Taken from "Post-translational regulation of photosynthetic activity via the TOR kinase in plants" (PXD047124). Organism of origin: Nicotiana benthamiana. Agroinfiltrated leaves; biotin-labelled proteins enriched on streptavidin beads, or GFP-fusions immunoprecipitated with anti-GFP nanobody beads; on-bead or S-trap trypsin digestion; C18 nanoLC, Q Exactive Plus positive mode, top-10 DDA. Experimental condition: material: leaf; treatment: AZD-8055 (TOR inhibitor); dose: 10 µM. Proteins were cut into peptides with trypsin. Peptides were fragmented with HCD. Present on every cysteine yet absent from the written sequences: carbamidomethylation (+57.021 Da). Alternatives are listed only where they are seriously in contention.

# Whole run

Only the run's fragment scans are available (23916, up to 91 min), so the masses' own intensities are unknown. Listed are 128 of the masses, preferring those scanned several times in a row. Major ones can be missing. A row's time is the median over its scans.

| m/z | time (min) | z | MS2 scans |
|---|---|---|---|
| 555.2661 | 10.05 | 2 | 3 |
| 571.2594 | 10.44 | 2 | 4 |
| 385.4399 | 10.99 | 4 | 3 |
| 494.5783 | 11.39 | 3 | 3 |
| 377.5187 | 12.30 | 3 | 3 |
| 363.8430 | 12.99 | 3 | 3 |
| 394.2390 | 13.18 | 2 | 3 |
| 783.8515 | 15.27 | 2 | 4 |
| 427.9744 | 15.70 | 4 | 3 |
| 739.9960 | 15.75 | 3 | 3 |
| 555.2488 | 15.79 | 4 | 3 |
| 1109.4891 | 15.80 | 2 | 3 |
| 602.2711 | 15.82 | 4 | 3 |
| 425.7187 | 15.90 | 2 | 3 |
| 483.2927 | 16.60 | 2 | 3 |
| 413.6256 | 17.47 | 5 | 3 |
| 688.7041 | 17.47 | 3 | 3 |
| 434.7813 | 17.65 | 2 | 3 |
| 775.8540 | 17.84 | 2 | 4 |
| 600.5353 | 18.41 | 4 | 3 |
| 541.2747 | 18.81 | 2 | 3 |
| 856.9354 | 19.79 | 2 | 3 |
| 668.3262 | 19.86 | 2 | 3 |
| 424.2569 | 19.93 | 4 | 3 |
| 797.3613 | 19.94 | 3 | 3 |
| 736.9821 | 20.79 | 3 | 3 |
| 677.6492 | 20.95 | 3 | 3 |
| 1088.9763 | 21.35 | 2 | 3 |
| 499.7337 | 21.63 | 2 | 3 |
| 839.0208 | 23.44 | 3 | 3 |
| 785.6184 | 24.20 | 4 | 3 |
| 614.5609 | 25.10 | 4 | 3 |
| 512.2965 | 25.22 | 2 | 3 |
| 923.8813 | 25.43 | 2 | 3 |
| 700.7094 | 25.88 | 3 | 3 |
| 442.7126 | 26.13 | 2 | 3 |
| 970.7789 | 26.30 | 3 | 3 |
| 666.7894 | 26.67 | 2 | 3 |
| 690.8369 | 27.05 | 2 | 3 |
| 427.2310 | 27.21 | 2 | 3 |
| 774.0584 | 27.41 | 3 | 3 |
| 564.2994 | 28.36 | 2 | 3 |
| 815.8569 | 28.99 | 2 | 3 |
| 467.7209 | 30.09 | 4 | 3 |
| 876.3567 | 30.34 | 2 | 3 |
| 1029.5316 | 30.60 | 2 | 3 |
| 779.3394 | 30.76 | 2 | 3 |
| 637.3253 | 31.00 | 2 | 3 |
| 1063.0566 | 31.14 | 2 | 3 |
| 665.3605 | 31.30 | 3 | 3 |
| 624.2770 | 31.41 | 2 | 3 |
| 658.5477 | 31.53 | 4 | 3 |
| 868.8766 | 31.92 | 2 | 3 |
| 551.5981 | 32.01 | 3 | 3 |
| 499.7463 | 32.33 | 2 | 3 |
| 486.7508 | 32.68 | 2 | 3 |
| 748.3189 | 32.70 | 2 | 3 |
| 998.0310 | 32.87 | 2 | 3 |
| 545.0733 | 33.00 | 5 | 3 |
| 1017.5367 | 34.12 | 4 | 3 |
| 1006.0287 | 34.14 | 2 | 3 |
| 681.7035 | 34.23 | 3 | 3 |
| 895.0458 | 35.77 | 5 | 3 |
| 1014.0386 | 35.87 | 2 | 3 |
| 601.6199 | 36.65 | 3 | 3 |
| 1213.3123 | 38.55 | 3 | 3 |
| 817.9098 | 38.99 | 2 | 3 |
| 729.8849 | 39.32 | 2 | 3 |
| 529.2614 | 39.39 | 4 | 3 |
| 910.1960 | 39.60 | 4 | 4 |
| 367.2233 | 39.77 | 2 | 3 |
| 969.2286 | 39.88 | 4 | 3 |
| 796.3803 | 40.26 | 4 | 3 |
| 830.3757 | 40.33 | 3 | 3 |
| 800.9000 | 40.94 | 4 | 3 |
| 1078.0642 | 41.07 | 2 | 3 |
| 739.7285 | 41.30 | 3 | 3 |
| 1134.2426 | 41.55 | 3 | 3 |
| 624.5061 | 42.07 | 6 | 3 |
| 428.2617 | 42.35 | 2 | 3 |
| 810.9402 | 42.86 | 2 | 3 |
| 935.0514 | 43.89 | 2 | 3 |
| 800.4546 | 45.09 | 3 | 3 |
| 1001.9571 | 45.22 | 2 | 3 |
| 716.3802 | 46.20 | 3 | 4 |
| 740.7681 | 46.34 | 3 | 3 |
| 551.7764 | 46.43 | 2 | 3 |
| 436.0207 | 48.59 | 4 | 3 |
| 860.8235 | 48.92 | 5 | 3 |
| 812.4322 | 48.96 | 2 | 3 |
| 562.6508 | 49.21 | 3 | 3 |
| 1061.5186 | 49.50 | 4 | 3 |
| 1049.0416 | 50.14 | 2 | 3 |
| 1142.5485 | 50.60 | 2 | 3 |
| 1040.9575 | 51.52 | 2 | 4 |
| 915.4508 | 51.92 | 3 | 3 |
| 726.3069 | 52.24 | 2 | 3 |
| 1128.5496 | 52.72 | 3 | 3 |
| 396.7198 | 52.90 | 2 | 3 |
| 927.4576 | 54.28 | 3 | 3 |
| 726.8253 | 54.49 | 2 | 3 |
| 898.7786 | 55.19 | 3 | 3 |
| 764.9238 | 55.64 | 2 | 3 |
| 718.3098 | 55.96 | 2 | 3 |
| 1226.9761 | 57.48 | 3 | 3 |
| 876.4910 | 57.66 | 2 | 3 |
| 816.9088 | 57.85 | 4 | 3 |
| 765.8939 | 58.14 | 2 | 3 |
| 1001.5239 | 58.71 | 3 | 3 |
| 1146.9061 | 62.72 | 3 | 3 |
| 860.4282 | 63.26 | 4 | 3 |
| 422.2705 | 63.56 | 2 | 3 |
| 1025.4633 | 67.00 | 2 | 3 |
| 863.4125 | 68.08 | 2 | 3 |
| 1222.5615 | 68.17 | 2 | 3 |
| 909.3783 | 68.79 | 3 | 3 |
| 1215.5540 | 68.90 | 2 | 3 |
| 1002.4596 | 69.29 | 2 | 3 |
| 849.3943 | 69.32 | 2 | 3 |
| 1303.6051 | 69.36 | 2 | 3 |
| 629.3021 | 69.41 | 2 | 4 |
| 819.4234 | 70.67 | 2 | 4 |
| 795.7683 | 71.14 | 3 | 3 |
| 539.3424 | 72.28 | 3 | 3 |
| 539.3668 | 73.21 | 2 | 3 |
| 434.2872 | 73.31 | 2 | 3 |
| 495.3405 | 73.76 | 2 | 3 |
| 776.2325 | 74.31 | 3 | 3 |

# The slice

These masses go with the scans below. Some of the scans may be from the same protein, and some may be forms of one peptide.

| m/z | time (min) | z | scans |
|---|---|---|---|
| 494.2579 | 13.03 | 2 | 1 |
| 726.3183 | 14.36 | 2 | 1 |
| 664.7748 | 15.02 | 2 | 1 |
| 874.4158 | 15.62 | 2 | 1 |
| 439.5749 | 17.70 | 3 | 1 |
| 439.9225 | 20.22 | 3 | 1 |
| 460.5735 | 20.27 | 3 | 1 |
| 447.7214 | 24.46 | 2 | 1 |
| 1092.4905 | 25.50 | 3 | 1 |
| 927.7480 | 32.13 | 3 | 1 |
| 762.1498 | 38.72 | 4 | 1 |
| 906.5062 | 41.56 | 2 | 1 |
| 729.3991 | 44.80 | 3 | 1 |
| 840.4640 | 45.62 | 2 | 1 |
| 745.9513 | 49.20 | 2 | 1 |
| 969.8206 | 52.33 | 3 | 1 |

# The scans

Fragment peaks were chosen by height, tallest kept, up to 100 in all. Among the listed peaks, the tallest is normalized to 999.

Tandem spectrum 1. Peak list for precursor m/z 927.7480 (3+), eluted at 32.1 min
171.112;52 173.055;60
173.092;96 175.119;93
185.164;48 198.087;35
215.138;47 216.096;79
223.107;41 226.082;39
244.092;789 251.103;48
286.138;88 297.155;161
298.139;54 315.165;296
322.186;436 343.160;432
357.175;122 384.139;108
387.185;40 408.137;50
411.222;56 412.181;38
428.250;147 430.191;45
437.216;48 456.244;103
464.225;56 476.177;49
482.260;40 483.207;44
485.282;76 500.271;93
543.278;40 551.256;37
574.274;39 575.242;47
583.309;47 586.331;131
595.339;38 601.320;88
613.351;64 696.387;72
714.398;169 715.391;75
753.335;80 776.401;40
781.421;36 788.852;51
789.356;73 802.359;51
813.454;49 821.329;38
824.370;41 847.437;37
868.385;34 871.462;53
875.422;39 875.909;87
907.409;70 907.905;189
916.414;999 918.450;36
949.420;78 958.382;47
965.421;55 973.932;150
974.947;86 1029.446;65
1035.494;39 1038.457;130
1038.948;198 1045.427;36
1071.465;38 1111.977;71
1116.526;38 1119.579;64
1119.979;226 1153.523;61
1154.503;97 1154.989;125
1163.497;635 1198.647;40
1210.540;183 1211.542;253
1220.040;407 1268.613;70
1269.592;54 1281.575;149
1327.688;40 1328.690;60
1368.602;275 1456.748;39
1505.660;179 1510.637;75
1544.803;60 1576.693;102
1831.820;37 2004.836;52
Assigned peaks:
- 171.112: internal AV
- 173.055: b2+
- 175.119: y1+
- 216.096: a3+
- 223.107: internal SY-CO
- 226.082: b3-H2O+
- 244.092: b3+
- 251.103: internal SY
- 286.138: internal DAV
- 315.165: a4+
- 322.186: y2+
- 343.160: b4+
- 408.137: internal YED
- 428.250: a5+
- 437.216: y3+
- 456.244: b5+
- 464.225: internal PSAAH
- 543.278: b6+
- 551.256: internal PSAAHS
- 574.274: y4+
- 753.335: y13++
- 788.852: y14++
- 789.356: y14++ isotope
- 802.359: y6+
- 824.370: y15++
- 907.409: y17-H2O++
- 907.905: b19-H2O++
- 916.414: y17++
- 949.420: y7+
- 965.421: y18-NH3++
- 973.932: y18++
- 1029.446: b10-H2O+
- 1038.457: y19++
- 1038.948: b21-NH3++
- 1119.979: y20++
- 1153.523: y9+
- 1154.503: y21-H2O++
- 1154.989: y21-NH3++
- 1163.497: y21++
- 1210.540: y10+
- 1211.542: y22-NH3++
- 1220.040: y22++
- 1269.592: y23++
- 1281.575: y11+
- 1368.602: y12+
- 1505.660: y13+
- 1576.693: y14+
- 1831.820: y17+
Proposed peptide: GDAVLSYEDPSAAHSAGGFFNNHDFR, 0.99

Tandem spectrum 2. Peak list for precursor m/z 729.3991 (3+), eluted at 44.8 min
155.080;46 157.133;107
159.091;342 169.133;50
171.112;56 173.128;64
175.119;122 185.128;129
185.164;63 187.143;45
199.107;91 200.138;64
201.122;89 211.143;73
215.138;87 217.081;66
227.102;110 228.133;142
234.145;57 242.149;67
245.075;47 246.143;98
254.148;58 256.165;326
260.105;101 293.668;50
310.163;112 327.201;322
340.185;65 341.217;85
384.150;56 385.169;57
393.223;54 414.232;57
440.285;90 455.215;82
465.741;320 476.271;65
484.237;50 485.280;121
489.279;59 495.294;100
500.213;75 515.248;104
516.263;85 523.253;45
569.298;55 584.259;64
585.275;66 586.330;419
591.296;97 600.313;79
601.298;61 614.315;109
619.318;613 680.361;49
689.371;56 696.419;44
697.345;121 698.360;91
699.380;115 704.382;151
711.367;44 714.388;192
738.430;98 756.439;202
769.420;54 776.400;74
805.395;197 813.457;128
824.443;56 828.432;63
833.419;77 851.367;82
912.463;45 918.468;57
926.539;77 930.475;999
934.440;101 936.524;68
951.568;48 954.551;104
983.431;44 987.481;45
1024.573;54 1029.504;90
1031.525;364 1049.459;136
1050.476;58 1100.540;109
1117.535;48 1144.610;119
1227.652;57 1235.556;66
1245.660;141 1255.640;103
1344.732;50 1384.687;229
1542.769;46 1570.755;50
Assigned peaks:
- 234.145: y2+
- 256.165: b3+
- 327.201: b4+
- 340.185: internal PEI
- 440.285: b5+
- 455.215: internal PEID
- 465.741: y8++
- 476.271: y4+
- 516.263: y9++
- 591.296: y5+
- 704.382: y6+
- 824.443: b9-H2O+
- 833.419: y7+
- 912.463: y8-H2O+
- 930.475: y8+
- 1024.573: b11-H2O+
- 1031.525: y9+
- 1144.610: y10+
- 1227.652: y11-H2O+
- 1245.660: y11+
- 1344.732: y12+
- 1542.769: y14-H2O+
Proposed peptide: AAIAISVSEVTLTPEIDELSK, 0.99

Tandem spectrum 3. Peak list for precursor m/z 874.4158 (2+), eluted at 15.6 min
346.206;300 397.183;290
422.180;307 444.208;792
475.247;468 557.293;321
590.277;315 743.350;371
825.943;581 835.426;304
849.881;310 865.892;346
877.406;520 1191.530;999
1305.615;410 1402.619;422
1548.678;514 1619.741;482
Assigned peaks:
- 346.206: y3+
- 444.208: b4+
- 475.247: y4+
- 557.293: b5+
- 590.277: y5+
- 743.350: b7+
- 865.892: parent-NH3++
- 877.406: y8+
- 1191.530: y11+
- 1402.619: b13+
- 1548.678: y14+
- 1619.741: y15+
Proposed peptide: KAEDLGEQGMVDEAQK, 0.99

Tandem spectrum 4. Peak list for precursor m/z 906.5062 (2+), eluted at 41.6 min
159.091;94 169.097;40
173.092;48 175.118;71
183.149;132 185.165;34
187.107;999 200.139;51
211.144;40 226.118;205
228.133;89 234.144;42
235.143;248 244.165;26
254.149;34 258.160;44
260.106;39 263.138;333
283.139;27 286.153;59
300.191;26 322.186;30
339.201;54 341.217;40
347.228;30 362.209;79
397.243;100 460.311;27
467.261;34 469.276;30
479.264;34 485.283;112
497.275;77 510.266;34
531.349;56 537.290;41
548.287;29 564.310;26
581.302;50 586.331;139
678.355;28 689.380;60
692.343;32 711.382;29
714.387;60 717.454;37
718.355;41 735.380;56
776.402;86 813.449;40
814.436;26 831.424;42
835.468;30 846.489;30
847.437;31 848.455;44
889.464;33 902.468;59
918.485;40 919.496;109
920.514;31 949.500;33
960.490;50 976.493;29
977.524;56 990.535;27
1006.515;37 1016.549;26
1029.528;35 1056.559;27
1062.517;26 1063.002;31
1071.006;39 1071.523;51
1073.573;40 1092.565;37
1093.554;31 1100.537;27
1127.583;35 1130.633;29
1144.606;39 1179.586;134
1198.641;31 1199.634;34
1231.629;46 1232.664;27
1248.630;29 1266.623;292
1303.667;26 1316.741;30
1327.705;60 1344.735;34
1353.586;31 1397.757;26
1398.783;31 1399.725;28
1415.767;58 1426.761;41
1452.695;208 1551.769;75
Assigned peaks:
- 169.097: y2-H2O+
- 187.107: y2+
- 244.165: a3+
- 254.149: b3-H2O+
- 283.139: internal GPQ
- 300.191: y3+
- 339.201: internal LPQ
- 397.243: y4+
- 467.261: internal QPLQ
- 469.276: a5+
- 479.264: b5-H2O+
- 497.275: b5+
- 510.266: internal PLQNG
- 564.310: internal PQPLQ
- 678.355: internal PQPLQN
- 835.468: b8+
- 949.500: b9+
- 977.524: y10+
- 1006.515: b10+
- 1231.629: b12+
- 1327.705: b13-NH3+
- 1344.735: b13+
- 1397.757: b14-H2O+
- 1415.767: b14+
- 1426.761: y14-NH3+
Proposed peptide: ASLPQPLQNGPQLAPLPA, 0.99

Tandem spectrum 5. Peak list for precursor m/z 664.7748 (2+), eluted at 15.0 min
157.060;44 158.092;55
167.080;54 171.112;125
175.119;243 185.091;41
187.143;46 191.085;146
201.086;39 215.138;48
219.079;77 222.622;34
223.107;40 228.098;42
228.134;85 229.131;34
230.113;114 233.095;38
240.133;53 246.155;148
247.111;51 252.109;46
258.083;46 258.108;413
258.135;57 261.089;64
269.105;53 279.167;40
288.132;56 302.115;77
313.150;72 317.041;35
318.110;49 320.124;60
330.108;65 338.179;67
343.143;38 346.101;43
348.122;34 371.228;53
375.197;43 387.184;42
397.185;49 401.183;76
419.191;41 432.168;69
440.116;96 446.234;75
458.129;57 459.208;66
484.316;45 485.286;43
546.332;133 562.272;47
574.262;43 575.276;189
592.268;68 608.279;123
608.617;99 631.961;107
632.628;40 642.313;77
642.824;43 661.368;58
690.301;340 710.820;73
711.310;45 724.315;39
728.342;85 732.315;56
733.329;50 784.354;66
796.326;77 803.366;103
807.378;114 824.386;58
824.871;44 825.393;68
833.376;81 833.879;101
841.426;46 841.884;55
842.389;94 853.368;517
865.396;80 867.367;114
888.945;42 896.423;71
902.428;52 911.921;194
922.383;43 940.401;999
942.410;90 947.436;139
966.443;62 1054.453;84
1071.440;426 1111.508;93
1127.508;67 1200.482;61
Assigned peaks:
- 158.092: y1-NH3+
- 175.119: y1+
- 229.131: y2-NH3+
- 230.113: a3+
- 246.155: y2+
- 258.108: b3+
- 348.122: internal EMS
- 375.197: y3+
- 446.234: y4+
- 575.276: y5+
- 690.301: y6+
- 853.368: y7+
- 922.383: y8-H2O+
- 940.401: y8+
- 1071.440: y9+
- 1200.482: y10+
Proposed peptide: GAEMSYDEAEAR, 0.99

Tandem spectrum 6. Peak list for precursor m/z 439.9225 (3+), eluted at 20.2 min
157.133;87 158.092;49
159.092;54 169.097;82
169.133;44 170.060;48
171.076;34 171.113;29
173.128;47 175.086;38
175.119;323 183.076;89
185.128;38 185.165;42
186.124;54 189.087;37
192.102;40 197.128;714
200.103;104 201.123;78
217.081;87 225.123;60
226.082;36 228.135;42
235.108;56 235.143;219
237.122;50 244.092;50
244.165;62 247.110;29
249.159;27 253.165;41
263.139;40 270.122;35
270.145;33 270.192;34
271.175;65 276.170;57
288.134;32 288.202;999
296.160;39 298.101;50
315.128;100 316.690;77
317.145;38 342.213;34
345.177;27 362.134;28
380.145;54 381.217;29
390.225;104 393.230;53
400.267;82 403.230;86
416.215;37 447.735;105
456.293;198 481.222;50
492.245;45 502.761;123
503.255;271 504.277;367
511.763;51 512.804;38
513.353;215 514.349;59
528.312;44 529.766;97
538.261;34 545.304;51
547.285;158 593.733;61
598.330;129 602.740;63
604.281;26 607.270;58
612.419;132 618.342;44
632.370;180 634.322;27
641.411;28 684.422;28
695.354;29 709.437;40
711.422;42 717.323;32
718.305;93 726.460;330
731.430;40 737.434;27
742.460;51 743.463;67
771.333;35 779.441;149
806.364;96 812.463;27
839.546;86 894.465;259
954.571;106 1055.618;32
Assigned peaks:
- 235.143: a2+
- 244.165: y2+
- 263.139: b2+
- 400.267: y3+
- 513.353: y4+
- 528.312: y9++
- 612.419: y5+
- 709.437: y6-NH3+
- 726.460: y6+
- 839.546: y7+
- 954.571: y8+
- 1055.618: y9+
Proposed peptide: VYTDINVIRPK, 0.99

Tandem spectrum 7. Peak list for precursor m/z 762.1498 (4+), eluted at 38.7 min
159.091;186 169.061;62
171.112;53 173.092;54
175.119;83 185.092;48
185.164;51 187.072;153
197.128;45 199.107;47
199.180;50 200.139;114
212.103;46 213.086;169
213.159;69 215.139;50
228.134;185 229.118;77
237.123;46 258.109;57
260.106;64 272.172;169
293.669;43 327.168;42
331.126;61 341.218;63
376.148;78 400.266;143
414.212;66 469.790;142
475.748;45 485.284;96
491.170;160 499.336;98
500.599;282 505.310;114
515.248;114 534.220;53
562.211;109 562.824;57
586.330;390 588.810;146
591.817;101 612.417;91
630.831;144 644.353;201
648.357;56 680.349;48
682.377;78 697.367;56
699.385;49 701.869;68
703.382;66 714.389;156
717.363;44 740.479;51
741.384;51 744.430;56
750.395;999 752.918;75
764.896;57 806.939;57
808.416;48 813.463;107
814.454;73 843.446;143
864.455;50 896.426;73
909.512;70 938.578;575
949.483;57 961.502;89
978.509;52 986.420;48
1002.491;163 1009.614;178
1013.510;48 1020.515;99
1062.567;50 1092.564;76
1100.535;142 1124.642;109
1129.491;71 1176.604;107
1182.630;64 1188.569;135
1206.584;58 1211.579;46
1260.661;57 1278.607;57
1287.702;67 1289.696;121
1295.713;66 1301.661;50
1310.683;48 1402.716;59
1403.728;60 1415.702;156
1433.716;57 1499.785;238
Assigned peaks:
- 159.091: immonium W
- 169.061: b2-H2O+
- 171.112: internal AV
- 173.092: internal TA
- 175.119: y1+
- 185.092: internal PD-CO
- 185.164: internal LV-CO
- 187.072: b2+
- 199.107: internal PT
- 200.139: internal LN-CO
- 213.086: internal PD
- 213.159: internal LV
- 228.134: internal LN
- 258.109: b3+
- 272.172: y2+
- 327.168: internal PTQ
- 341.218: internal LNI
- 376.148: internal PDY
- 400.266: y3+
- 414.212: internal WLN
- 469.790: y8++
- 499.336: y4+
- 500.599: y13+++
- 505.310: y9++
- 562.211: internal PDYDA
- 562.824: y10++
- 612.417: y5+
- 644.353: y11++
- 701.869: y12++
- 717.363: b14++
- 740.479: y6+
- 741.384: y13-H2O++
- 750.395: y13++
- 764.896: b15-H2O++
- 806.939: y14++
- 938.578: y8+
- 1002.491: b11-H2O+
- 1009.614: y9+
- 1020.515: b11+
- 1124.642: y10+
- 1188.569: b12-H2O+
- 1206.584: b12+
- 1287.702: y11+
- 1301.661: b13-H2O+
- 1415.702: b14-H2O+
- 1433.716: b14+
- 1499.785: y13+
Proposed peptide: EGAPTAVSHGLWLNIPDYDAPTQLVKPR, 0.99

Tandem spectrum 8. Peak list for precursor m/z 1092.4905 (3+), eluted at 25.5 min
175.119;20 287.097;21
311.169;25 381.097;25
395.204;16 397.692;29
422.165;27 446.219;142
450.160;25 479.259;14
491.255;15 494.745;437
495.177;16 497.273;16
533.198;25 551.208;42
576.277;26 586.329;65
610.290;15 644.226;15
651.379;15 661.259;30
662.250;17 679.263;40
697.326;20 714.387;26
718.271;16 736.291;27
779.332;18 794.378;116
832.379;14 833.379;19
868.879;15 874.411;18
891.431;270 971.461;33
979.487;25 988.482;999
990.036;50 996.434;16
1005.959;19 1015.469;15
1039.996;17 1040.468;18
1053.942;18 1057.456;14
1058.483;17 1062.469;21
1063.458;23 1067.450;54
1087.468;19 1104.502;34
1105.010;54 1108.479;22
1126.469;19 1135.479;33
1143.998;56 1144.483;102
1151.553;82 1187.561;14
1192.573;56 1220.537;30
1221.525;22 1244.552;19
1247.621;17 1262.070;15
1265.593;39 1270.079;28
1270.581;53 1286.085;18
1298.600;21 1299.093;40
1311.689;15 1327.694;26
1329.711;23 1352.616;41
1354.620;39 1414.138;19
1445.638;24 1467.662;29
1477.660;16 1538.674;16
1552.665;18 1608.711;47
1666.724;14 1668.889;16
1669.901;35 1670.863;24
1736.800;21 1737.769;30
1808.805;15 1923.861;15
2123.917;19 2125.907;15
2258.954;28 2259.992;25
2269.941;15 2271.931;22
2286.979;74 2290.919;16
Assigned peaks: no assignments
Proposed peptide: unassigned

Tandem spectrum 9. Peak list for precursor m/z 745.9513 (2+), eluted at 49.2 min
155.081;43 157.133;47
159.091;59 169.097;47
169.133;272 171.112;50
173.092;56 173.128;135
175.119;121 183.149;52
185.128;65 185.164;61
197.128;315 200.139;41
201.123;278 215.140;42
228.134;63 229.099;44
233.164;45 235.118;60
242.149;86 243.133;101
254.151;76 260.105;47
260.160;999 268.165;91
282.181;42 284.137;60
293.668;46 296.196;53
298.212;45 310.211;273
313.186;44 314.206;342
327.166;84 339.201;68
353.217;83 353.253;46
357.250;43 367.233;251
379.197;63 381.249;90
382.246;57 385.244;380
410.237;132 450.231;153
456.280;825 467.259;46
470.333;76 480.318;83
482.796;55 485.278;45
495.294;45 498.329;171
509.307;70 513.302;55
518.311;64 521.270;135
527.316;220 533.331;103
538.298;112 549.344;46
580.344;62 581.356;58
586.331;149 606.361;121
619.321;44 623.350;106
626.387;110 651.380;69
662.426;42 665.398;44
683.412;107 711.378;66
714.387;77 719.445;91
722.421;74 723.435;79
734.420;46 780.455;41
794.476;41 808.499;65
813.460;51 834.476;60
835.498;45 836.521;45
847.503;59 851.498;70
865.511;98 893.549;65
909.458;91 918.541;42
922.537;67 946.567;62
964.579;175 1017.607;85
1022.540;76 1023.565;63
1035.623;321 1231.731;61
Assigned peaks:
- 155.081: internal GP
- 157.133: internal LA-CO
- 169.097: internal AP
- 169.133: internal PV-CO
- 173.128: a2+
- 185.128: internal LA
- 197.128: internal PV
- 201.123: b2+
- 242.149: y2-H2O+
- 243.133: y2-NH3+
- 260.160: y2+
- 268.165: internal GPL
- 282.181: internal PLA
- 296.196: b3-H2O+
- 298.212: internal LLA
- 310.211: internal PVL
- 313.186: internal ALQ
- 314.206: b3+
- 339.201: internal GPLA
- 353.217: internal PLAA
- 357.250: a4+
- 367.233: b4-H2O+
- 381.249: internal APVL
- 385.244: b4+
- 456.280: y4+
- 470.333: a5+
- 480.318: b5-H2O+
- 498.329: b5+
- 527.316: y5+
- 626.387: b6+
- 665.398: b7-H2O+
- 683.412: b7+
- 780.455: b8+
- 808.499: y8+
- 865.511: y9+
- 893.549: b9+
- 946.567: b10-H2O+
- 964.579: b10+
- 1017.607: b11-H2O+
- 1035.623: b11+
- 1231.731: b13+
Proposed peptide: SLLALQGPLAAPVLQ, 0.99

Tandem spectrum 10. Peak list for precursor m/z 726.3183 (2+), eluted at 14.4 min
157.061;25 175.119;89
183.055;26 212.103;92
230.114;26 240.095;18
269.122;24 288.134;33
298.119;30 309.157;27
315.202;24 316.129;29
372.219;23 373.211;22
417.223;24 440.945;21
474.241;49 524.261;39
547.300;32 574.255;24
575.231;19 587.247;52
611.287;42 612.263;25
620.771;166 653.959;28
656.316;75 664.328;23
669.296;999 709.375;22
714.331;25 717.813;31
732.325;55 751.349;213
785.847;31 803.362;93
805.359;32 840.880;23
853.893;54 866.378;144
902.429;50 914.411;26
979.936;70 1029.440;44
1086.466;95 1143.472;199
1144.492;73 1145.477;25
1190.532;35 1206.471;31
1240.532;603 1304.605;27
Assigned peaks:
- 175.119: y1+
- 212.103: b3+
- 309.157: b4+
- 417.223: y4+
- 474.241: y5+
- 587.247: internal PPGGYD
- 612.263: y13-NH3++
- 620.771: y13++
- 669.296: y14++
- 717.813: parent-NH3++
- 751.349: y8+
- 866.378: y9+
- 1029.440: y10+
- 1086.466: y11+
- 1143.472: y12+
- 1240.532: y13+
Proposed peptide: GGPPGGYDGGYGGGQR, 0.99

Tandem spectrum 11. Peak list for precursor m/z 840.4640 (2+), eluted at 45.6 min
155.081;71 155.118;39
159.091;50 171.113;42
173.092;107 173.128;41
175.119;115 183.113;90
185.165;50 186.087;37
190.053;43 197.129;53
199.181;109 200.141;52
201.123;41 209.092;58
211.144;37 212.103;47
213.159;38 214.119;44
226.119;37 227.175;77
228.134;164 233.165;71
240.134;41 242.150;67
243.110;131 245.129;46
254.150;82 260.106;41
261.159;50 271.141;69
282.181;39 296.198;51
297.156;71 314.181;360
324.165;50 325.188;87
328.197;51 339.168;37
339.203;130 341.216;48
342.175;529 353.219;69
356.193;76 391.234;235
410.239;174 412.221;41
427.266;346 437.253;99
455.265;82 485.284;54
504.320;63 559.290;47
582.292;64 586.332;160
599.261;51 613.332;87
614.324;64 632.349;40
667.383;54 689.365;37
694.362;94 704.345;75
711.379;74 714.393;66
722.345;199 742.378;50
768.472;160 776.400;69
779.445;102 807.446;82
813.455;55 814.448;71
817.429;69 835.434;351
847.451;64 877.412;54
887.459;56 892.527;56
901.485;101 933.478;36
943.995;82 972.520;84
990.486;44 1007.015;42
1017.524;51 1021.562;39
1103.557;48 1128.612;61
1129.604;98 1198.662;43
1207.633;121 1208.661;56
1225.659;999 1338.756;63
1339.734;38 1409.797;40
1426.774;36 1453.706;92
Assigned peaks:
- 214.119: b3+
- 228.134: internal VGA
- 242.150: internal GAI
- 254.150: internal PGV
- 271.141: b4+
- 282.181: internal AIP
- 314.181: a5+
- 324.165: b5-H2O+
- 325.188: internal PGVA
- 339.203: internal GAIP
- 342.175: b5+
- 391.234: y3+
- 412.221: internal PGVAS
- 427.266: a6+
- 437.253: b6-H2O+
- 455.265: b6+
- 504.320: y4+
- 559.290: internal PGVASF
- 613.332: y11++
- 667.383: y5+
- 779.445: b10+
- 814.448: y6+
- 901.485: y7+
- 972.520: y8+
- 1128.612: y10+
- 1225.659: y11+
- 1338.756: y12+
- 1409.797: y13+
Proposed peptide: GGVGAIPGVASFYIPFK, 0.99

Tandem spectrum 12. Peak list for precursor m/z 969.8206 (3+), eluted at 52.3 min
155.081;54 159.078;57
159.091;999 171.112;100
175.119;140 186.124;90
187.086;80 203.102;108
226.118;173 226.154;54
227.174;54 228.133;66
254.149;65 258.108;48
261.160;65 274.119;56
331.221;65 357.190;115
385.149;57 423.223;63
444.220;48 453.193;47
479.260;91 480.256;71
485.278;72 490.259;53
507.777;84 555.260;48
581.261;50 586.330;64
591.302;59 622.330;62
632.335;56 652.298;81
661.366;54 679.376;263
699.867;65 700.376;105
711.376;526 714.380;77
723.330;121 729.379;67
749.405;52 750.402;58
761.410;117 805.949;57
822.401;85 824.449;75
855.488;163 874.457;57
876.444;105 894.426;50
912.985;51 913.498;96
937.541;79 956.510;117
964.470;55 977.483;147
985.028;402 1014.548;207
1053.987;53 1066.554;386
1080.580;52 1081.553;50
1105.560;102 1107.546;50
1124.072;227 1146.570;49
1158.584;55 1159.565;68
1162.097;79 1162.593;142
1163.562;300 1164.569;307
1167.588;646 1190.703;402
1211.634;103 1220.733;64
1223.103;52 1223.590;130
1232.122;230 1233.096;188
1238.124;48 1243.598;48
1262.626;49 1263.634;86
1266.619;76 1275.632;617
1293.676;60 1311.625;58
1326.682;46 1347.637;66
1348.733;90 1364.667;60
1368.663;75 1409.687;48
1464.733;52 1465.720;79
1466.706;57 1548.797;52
Assigned peaks:
- 159.091: immonium W
- 171.112: b2+
- 175.119: y1+
- 274.119: internal WS
- 331.221: y2+
- 357.190: b3+
- 444.220: b4+
- 507.777: y8++
- 555.260: b5-H2O+
- 699.867: y12++
- 749.405: y13++
- 805.949: y14++
- 855.488: y15++
- 912.985: y16++
- 913.498: y7+
- 956.510: y17++
- 985.028: y18++
- 1014.548: y8+
- 1066.554: y19++
- 1124.072: y20++
- 1158.584: y21-H2O++
- 1167.588: y21++
- 1223.103: y22-H2O++
- 1223.590: y22-NH3++
- 1232.122: y22++
- 1266.619: y23-H2O++
- 1275.632: y23++
- 1368.663: y24++
Proposed peptide: GLWSESDYGSDVIVGVLDTGIWPERR with an M+1 precursor, 0.99

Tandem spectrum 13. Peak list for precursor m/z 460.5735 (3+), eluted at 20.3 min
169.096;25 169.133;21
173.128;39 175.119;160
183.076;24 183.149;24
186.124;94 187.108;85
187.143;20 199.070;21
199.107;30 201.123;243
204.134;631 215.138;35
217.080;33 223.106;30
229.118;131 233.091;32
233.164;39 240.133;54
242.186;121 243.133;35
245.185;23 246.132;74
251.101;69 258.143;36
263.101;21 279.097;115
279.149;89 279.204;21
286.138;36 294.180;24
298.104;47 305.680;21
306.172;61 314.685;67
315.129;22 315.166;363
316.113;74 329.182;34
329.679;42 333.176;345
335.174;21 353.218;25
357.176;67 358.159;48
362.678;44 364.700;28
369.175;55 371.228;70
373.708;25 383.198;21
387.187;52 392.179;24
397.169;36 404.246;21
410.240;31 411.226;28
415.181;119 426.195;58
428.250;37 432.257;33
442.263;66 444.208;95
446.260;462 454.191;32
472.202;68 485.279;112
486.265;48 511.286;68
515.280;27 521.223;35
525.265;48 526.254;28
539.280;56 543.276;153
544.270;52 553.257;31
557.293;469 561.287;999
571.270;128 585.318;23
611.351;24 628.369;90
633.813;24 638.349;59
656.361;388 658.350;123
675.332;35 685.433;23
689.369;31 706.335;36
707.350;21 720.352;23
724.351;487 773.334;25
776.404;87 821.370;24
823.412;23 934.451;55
Assigned peaks:
- 186.124: y2-H2O+
- 187.108: y2-NH3+
- 201.123: internal DL-CO
- 204.134: y2+
- 215.138: internal LE-CO
- 229.118: internal DL
- 240.133: internal KE-H2O
- 242.186: b2+
- 243.133: internal LE
- 251.101: internal YD-CO
- 258.143: internal KE
- 279.097: internal YD
- 279.149: b5++
- 286.138: internal ADV
- 298.104: internal EAD-H2O
- 315.166: y3-H2O+
- 316.113: internal EAD
- 329.182: internal KEA
- 333.176: y3+
- 353.218: b3-H2O+
- 358.159: internal DLE
- 362.678: y6++
- 371.228: b3+
- 392.179: internal YDL
- 415.181: internal EADV
- 428.250: y4-H2O+
- 442.263: b4+
- 444.208: internal KEAD
- 446.260: y4+
- 521.223: internal YDLE
- 539.280: b5-H2O+
- 543.276: y5-H2O+
- 557.293: b5+
- 561.287: y5+
- 628.369: a6+
- 633.813: y11++
- 638.349: b6-H2O+
- 656.361: b6+
- 706.335: y6-H2O+
- 724.351: y6+
- 823.412: y7+
- 934.451: b8+
Proposed peptide: LKEADVYDLEGK, 0.99

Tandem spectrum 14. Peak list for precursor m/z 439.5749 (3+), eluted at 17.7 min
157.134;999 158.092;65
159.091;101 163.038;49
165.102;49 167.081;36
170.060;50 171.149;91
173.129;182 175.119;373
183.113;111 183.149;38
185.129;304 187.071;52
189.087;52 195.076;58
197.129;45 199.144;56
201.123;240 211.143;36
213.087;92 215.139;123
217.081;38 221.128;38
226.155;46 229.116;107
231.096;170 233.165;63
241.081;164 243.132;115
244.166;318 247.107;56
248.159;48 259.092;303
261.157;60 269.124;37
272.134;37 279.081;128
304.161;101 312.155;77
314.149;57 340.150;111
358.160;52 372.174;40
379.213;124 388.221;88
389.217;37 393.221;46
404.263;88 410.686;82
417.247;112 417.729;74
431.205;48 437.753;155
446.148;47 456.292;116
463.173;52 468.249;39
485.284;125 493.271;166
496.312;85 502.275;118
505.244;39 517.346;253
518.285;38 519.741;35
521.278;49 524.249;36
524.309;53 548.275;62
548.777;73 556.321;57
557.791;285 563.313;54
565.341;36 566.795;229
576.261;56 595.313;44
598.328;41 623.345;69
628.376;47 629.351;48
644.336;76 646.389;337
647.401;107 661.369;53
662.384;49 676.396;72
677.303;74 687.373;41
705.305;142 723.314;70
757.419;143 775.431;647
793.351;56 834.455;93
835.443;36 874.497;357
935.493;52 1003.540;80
Assigned peaks:
- 157.134: a2+
- 185.129: b2+
- 215.139: internal LE-CO
- 231.096: internal EE-CO
- 241.081: internal EE-H2O
- 243.132: internal LE
- 248.159: y2+
- 259.092: internal EE
- 340.150: internal EEV-H2O
- 358.160: internal EEV
- 372.174: internal LEE
- 379.213: y6-H2O++
- 388.221: y6++
- 404.263: y3+
- 437.753: y7++
- 493.271: y8-H2O++
- 502.275: y8++
- 517.346: y4+
- 557.791: y9-H2O++
- 566.795: y9++
- 628.376: y5-H2O+
- 646.389: y5+
- 757.419: y6-H2O+
- 775.431: y6+
- 874.497: y7+
- 1003.540: y8+
Proposed peptide: ALEEVEELRTK, 0.99

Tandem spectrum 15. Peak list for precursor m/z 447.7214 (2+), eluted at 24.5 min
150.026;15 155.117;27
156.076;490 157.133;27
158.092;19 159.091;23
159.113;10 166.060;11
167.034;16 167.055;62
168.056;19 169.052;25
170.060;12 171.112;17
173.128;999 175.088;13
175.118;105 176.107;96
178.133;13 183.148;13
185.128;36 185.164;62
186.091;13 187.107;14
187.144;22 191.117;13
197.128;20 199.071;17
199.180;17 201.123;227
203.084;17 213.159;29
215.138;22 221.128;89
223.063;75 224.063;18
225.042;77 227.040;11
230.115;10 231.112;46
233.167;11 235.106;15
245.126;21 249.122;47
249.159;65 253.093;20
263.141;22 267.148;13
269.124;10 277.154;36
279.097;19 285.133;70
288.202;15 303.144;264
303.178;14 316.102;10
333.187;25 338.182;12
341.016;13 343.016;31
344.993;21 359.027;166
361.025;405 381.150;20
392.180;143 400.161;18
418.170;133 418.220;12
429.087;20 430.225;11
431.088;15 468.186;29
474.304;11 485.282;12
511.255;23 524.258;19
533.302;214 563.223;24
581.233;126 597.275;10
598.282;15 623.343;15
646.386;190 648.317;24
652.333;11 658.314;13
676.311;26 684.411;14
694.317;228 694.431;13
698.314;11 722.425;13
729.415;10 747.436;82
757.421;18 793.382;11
Assigned peaks:
- 156.076: y1+
- 173.128: a2+
- 185.164: internal VL-CO
- 201.123: b2+
- 213.159: internal VL
- 249.159: internal LY-CO
- 277.154: internal LY
- 279.097: internal YD
- 285.133: y2-H2O+
- 303.144: y2+
- 392.180: internal LYD
- 400.161: y3-H2O+
- 418.170: y3+
- 563.223: y4-H2O+
- 581.233: y4+
- 676.311: y5-H2O+
- 694.317: y5+
- 793.382: y6+
Proposed peptide: TVLYDFH, 0.99

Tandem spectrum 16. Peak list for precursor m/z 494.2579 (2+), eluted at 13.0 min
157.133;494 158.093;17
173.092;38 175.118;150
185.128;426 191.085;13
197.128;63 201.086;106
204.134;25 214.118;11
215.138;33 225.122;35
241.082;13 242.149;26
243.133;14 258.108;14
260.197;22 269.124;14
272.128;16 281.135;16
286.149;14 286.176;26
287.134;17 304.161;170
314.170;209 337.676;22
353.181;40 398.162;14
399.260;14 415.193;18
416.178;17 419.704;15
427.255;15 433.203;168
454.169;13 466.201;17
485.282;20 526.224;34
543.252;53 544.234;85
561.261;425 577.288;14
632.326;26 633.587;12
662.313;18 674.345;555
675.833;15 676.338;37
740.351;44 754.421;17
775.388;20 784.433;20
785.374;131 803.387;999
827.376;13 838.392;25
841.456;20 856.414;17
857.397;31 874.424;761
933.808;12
Assigned peaks:
- 157.133: a2+
- 158.093: y1-NH3+
- 173.092: internal AE-CO
- 175.118: y1+
- 185.128: b2+
- 201.086: internal AE
- 215.138: internal EL-CO
- 225.122: internal EL-H2O
- 242.149: internal LQ
- 243.133: internal EL
- 258.108: internal QE
- 272.128: y4-H2O++
- 281.135: y4++
- 286.149: y2-H2O+
- 286.176: a3+
- 287.134: y2-NH3+
- 304.161: y2+
- 314.170: b3+
- 337.676: y5++
- 399.260: a4+
- 415.193: y3-H2O+
- 416.178: y3-NH3+
- 427.255: b4+
- 433.203: y3+
- 543.252: y4-H2O+
- 544.234: y4-NH3+
- 561.261: y4+
- 674.345: y5+
- 785.374: y6-H2O+
- 803.387: y6+
- 856.414: y7-H2O+
- 857.397: y7-NH3+
- 874.424: y7+
Proposed peptide: LAELQEER, 0.99

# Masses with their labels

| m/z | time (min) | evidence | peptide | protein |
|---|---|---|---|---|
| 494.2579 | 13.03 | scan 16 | LAELQEER | RNA-binding protein Luc7-like 2 isoform X1 (A0A1U7X6Y9) |
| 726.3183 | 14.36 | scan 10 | GGPPGGYDGGYGGGQR | Transcription initiation factor TFIID subunit 15b (A0A1U7XGT1) |
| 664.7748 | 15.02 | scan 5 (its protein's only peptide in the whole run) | GAEMSYDEAEAR | Coiled-coil domain-containing protein SCD2 isoform X1 (A0AC58SPP6) (rests on one peptide) |
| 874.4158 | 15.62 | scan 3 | KAEDLGEQGMVDEAQK | RNA-binding protein Luc7-like 2 isoform X1 (A0A1U7X6Y9) |
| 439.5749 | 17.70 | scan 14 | ALEEVEELRTK | RNA-binding protein Luc7-like 2 isoform X1 (A0A1U7X6Y9) |
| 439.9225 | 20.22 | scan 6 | VYTDINVIRPK | a variant or close relative of Casein kinase II subunit alpha (A0A1U7W1B7) |
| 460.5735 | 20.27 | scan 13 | LKEADVYDLEGK | RNA-binding protein Luc7-like 2 isoform X1 (A0A1U7X6Y9) |
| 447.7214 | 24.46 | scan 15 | TVLYDFH | Aminomethyltransferase (A0A1U7X8P5) |
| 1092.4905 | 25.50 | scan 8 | not assigned | - |
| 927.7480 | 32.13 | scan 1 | GDAVLSYEDPSAAHSAGGFFNNHDFR | Transcription initiation factor TFIID subunit 15b (A0A1U7XGT1) |
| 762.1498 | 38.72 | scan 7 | EGAPTAVSHGLWLNIPDYDAPTQLVKPR | UDP-arabinopyranose mutase (A0A1U7XZ24) |
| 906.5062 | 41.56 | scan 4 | ASLPQPLQNGPQLAPLPA | RNA-binding protein Luc7-like 2 isoform X1 (A0A1U7X6Y9) |
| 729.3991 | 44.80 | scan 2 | AAIAISVSEVTLTPEIDELSK | RNA-binding protein Luc7-like 2 isoform X1 (A0A1U7X6Y9) |
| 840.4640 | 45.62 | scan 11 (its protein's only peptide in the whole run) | GGVGAIPGVASFYIPFK | Benzyl alcohol O-benzoyltransferase (A0A1U7Z0B0) (rests on one peptide) |
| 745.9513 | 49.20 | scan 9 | SLLALQGPLAAPVLQ | Aminomethyltransferase (A0A1U7X8P5) |
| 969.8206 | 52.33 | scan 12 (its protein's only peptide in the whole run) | GLWSESDYGSDVIVGVLDTGIWPERR with an M+1 precursor | SBT7 (A0A7M1I5Y9) (rests on one peptide) |

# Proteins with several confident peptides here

- Scans 1 and 10: 2 peptides of Transcription initiation factor TFIID subunit 15b (LOC104237606, A0A1U7XGT1, Nicotiana sylvestris). These scans cover residues 276-291 and 376-401 of its 461 residues.
- Scans 2, 3, 4, 13, 14 and 16: 6 peptides of RNA-binding protein Luc7-like 2 isoform X1 (LOC104233701, A0A1U7X6Y9, Nicotiana sylvestris). These scans cover residues 112-132, 138-149, 156-166, 184-201, 218-233 and 307-314 of its 404 residues.
- Scans 9 and 15: 2 peptides of Aminomethyltransferase (LOC104231511, A0A1U7X8P5, Nicotiana sylvestris). These scans cover residues 38-44 and 181-195 of its 406 residues.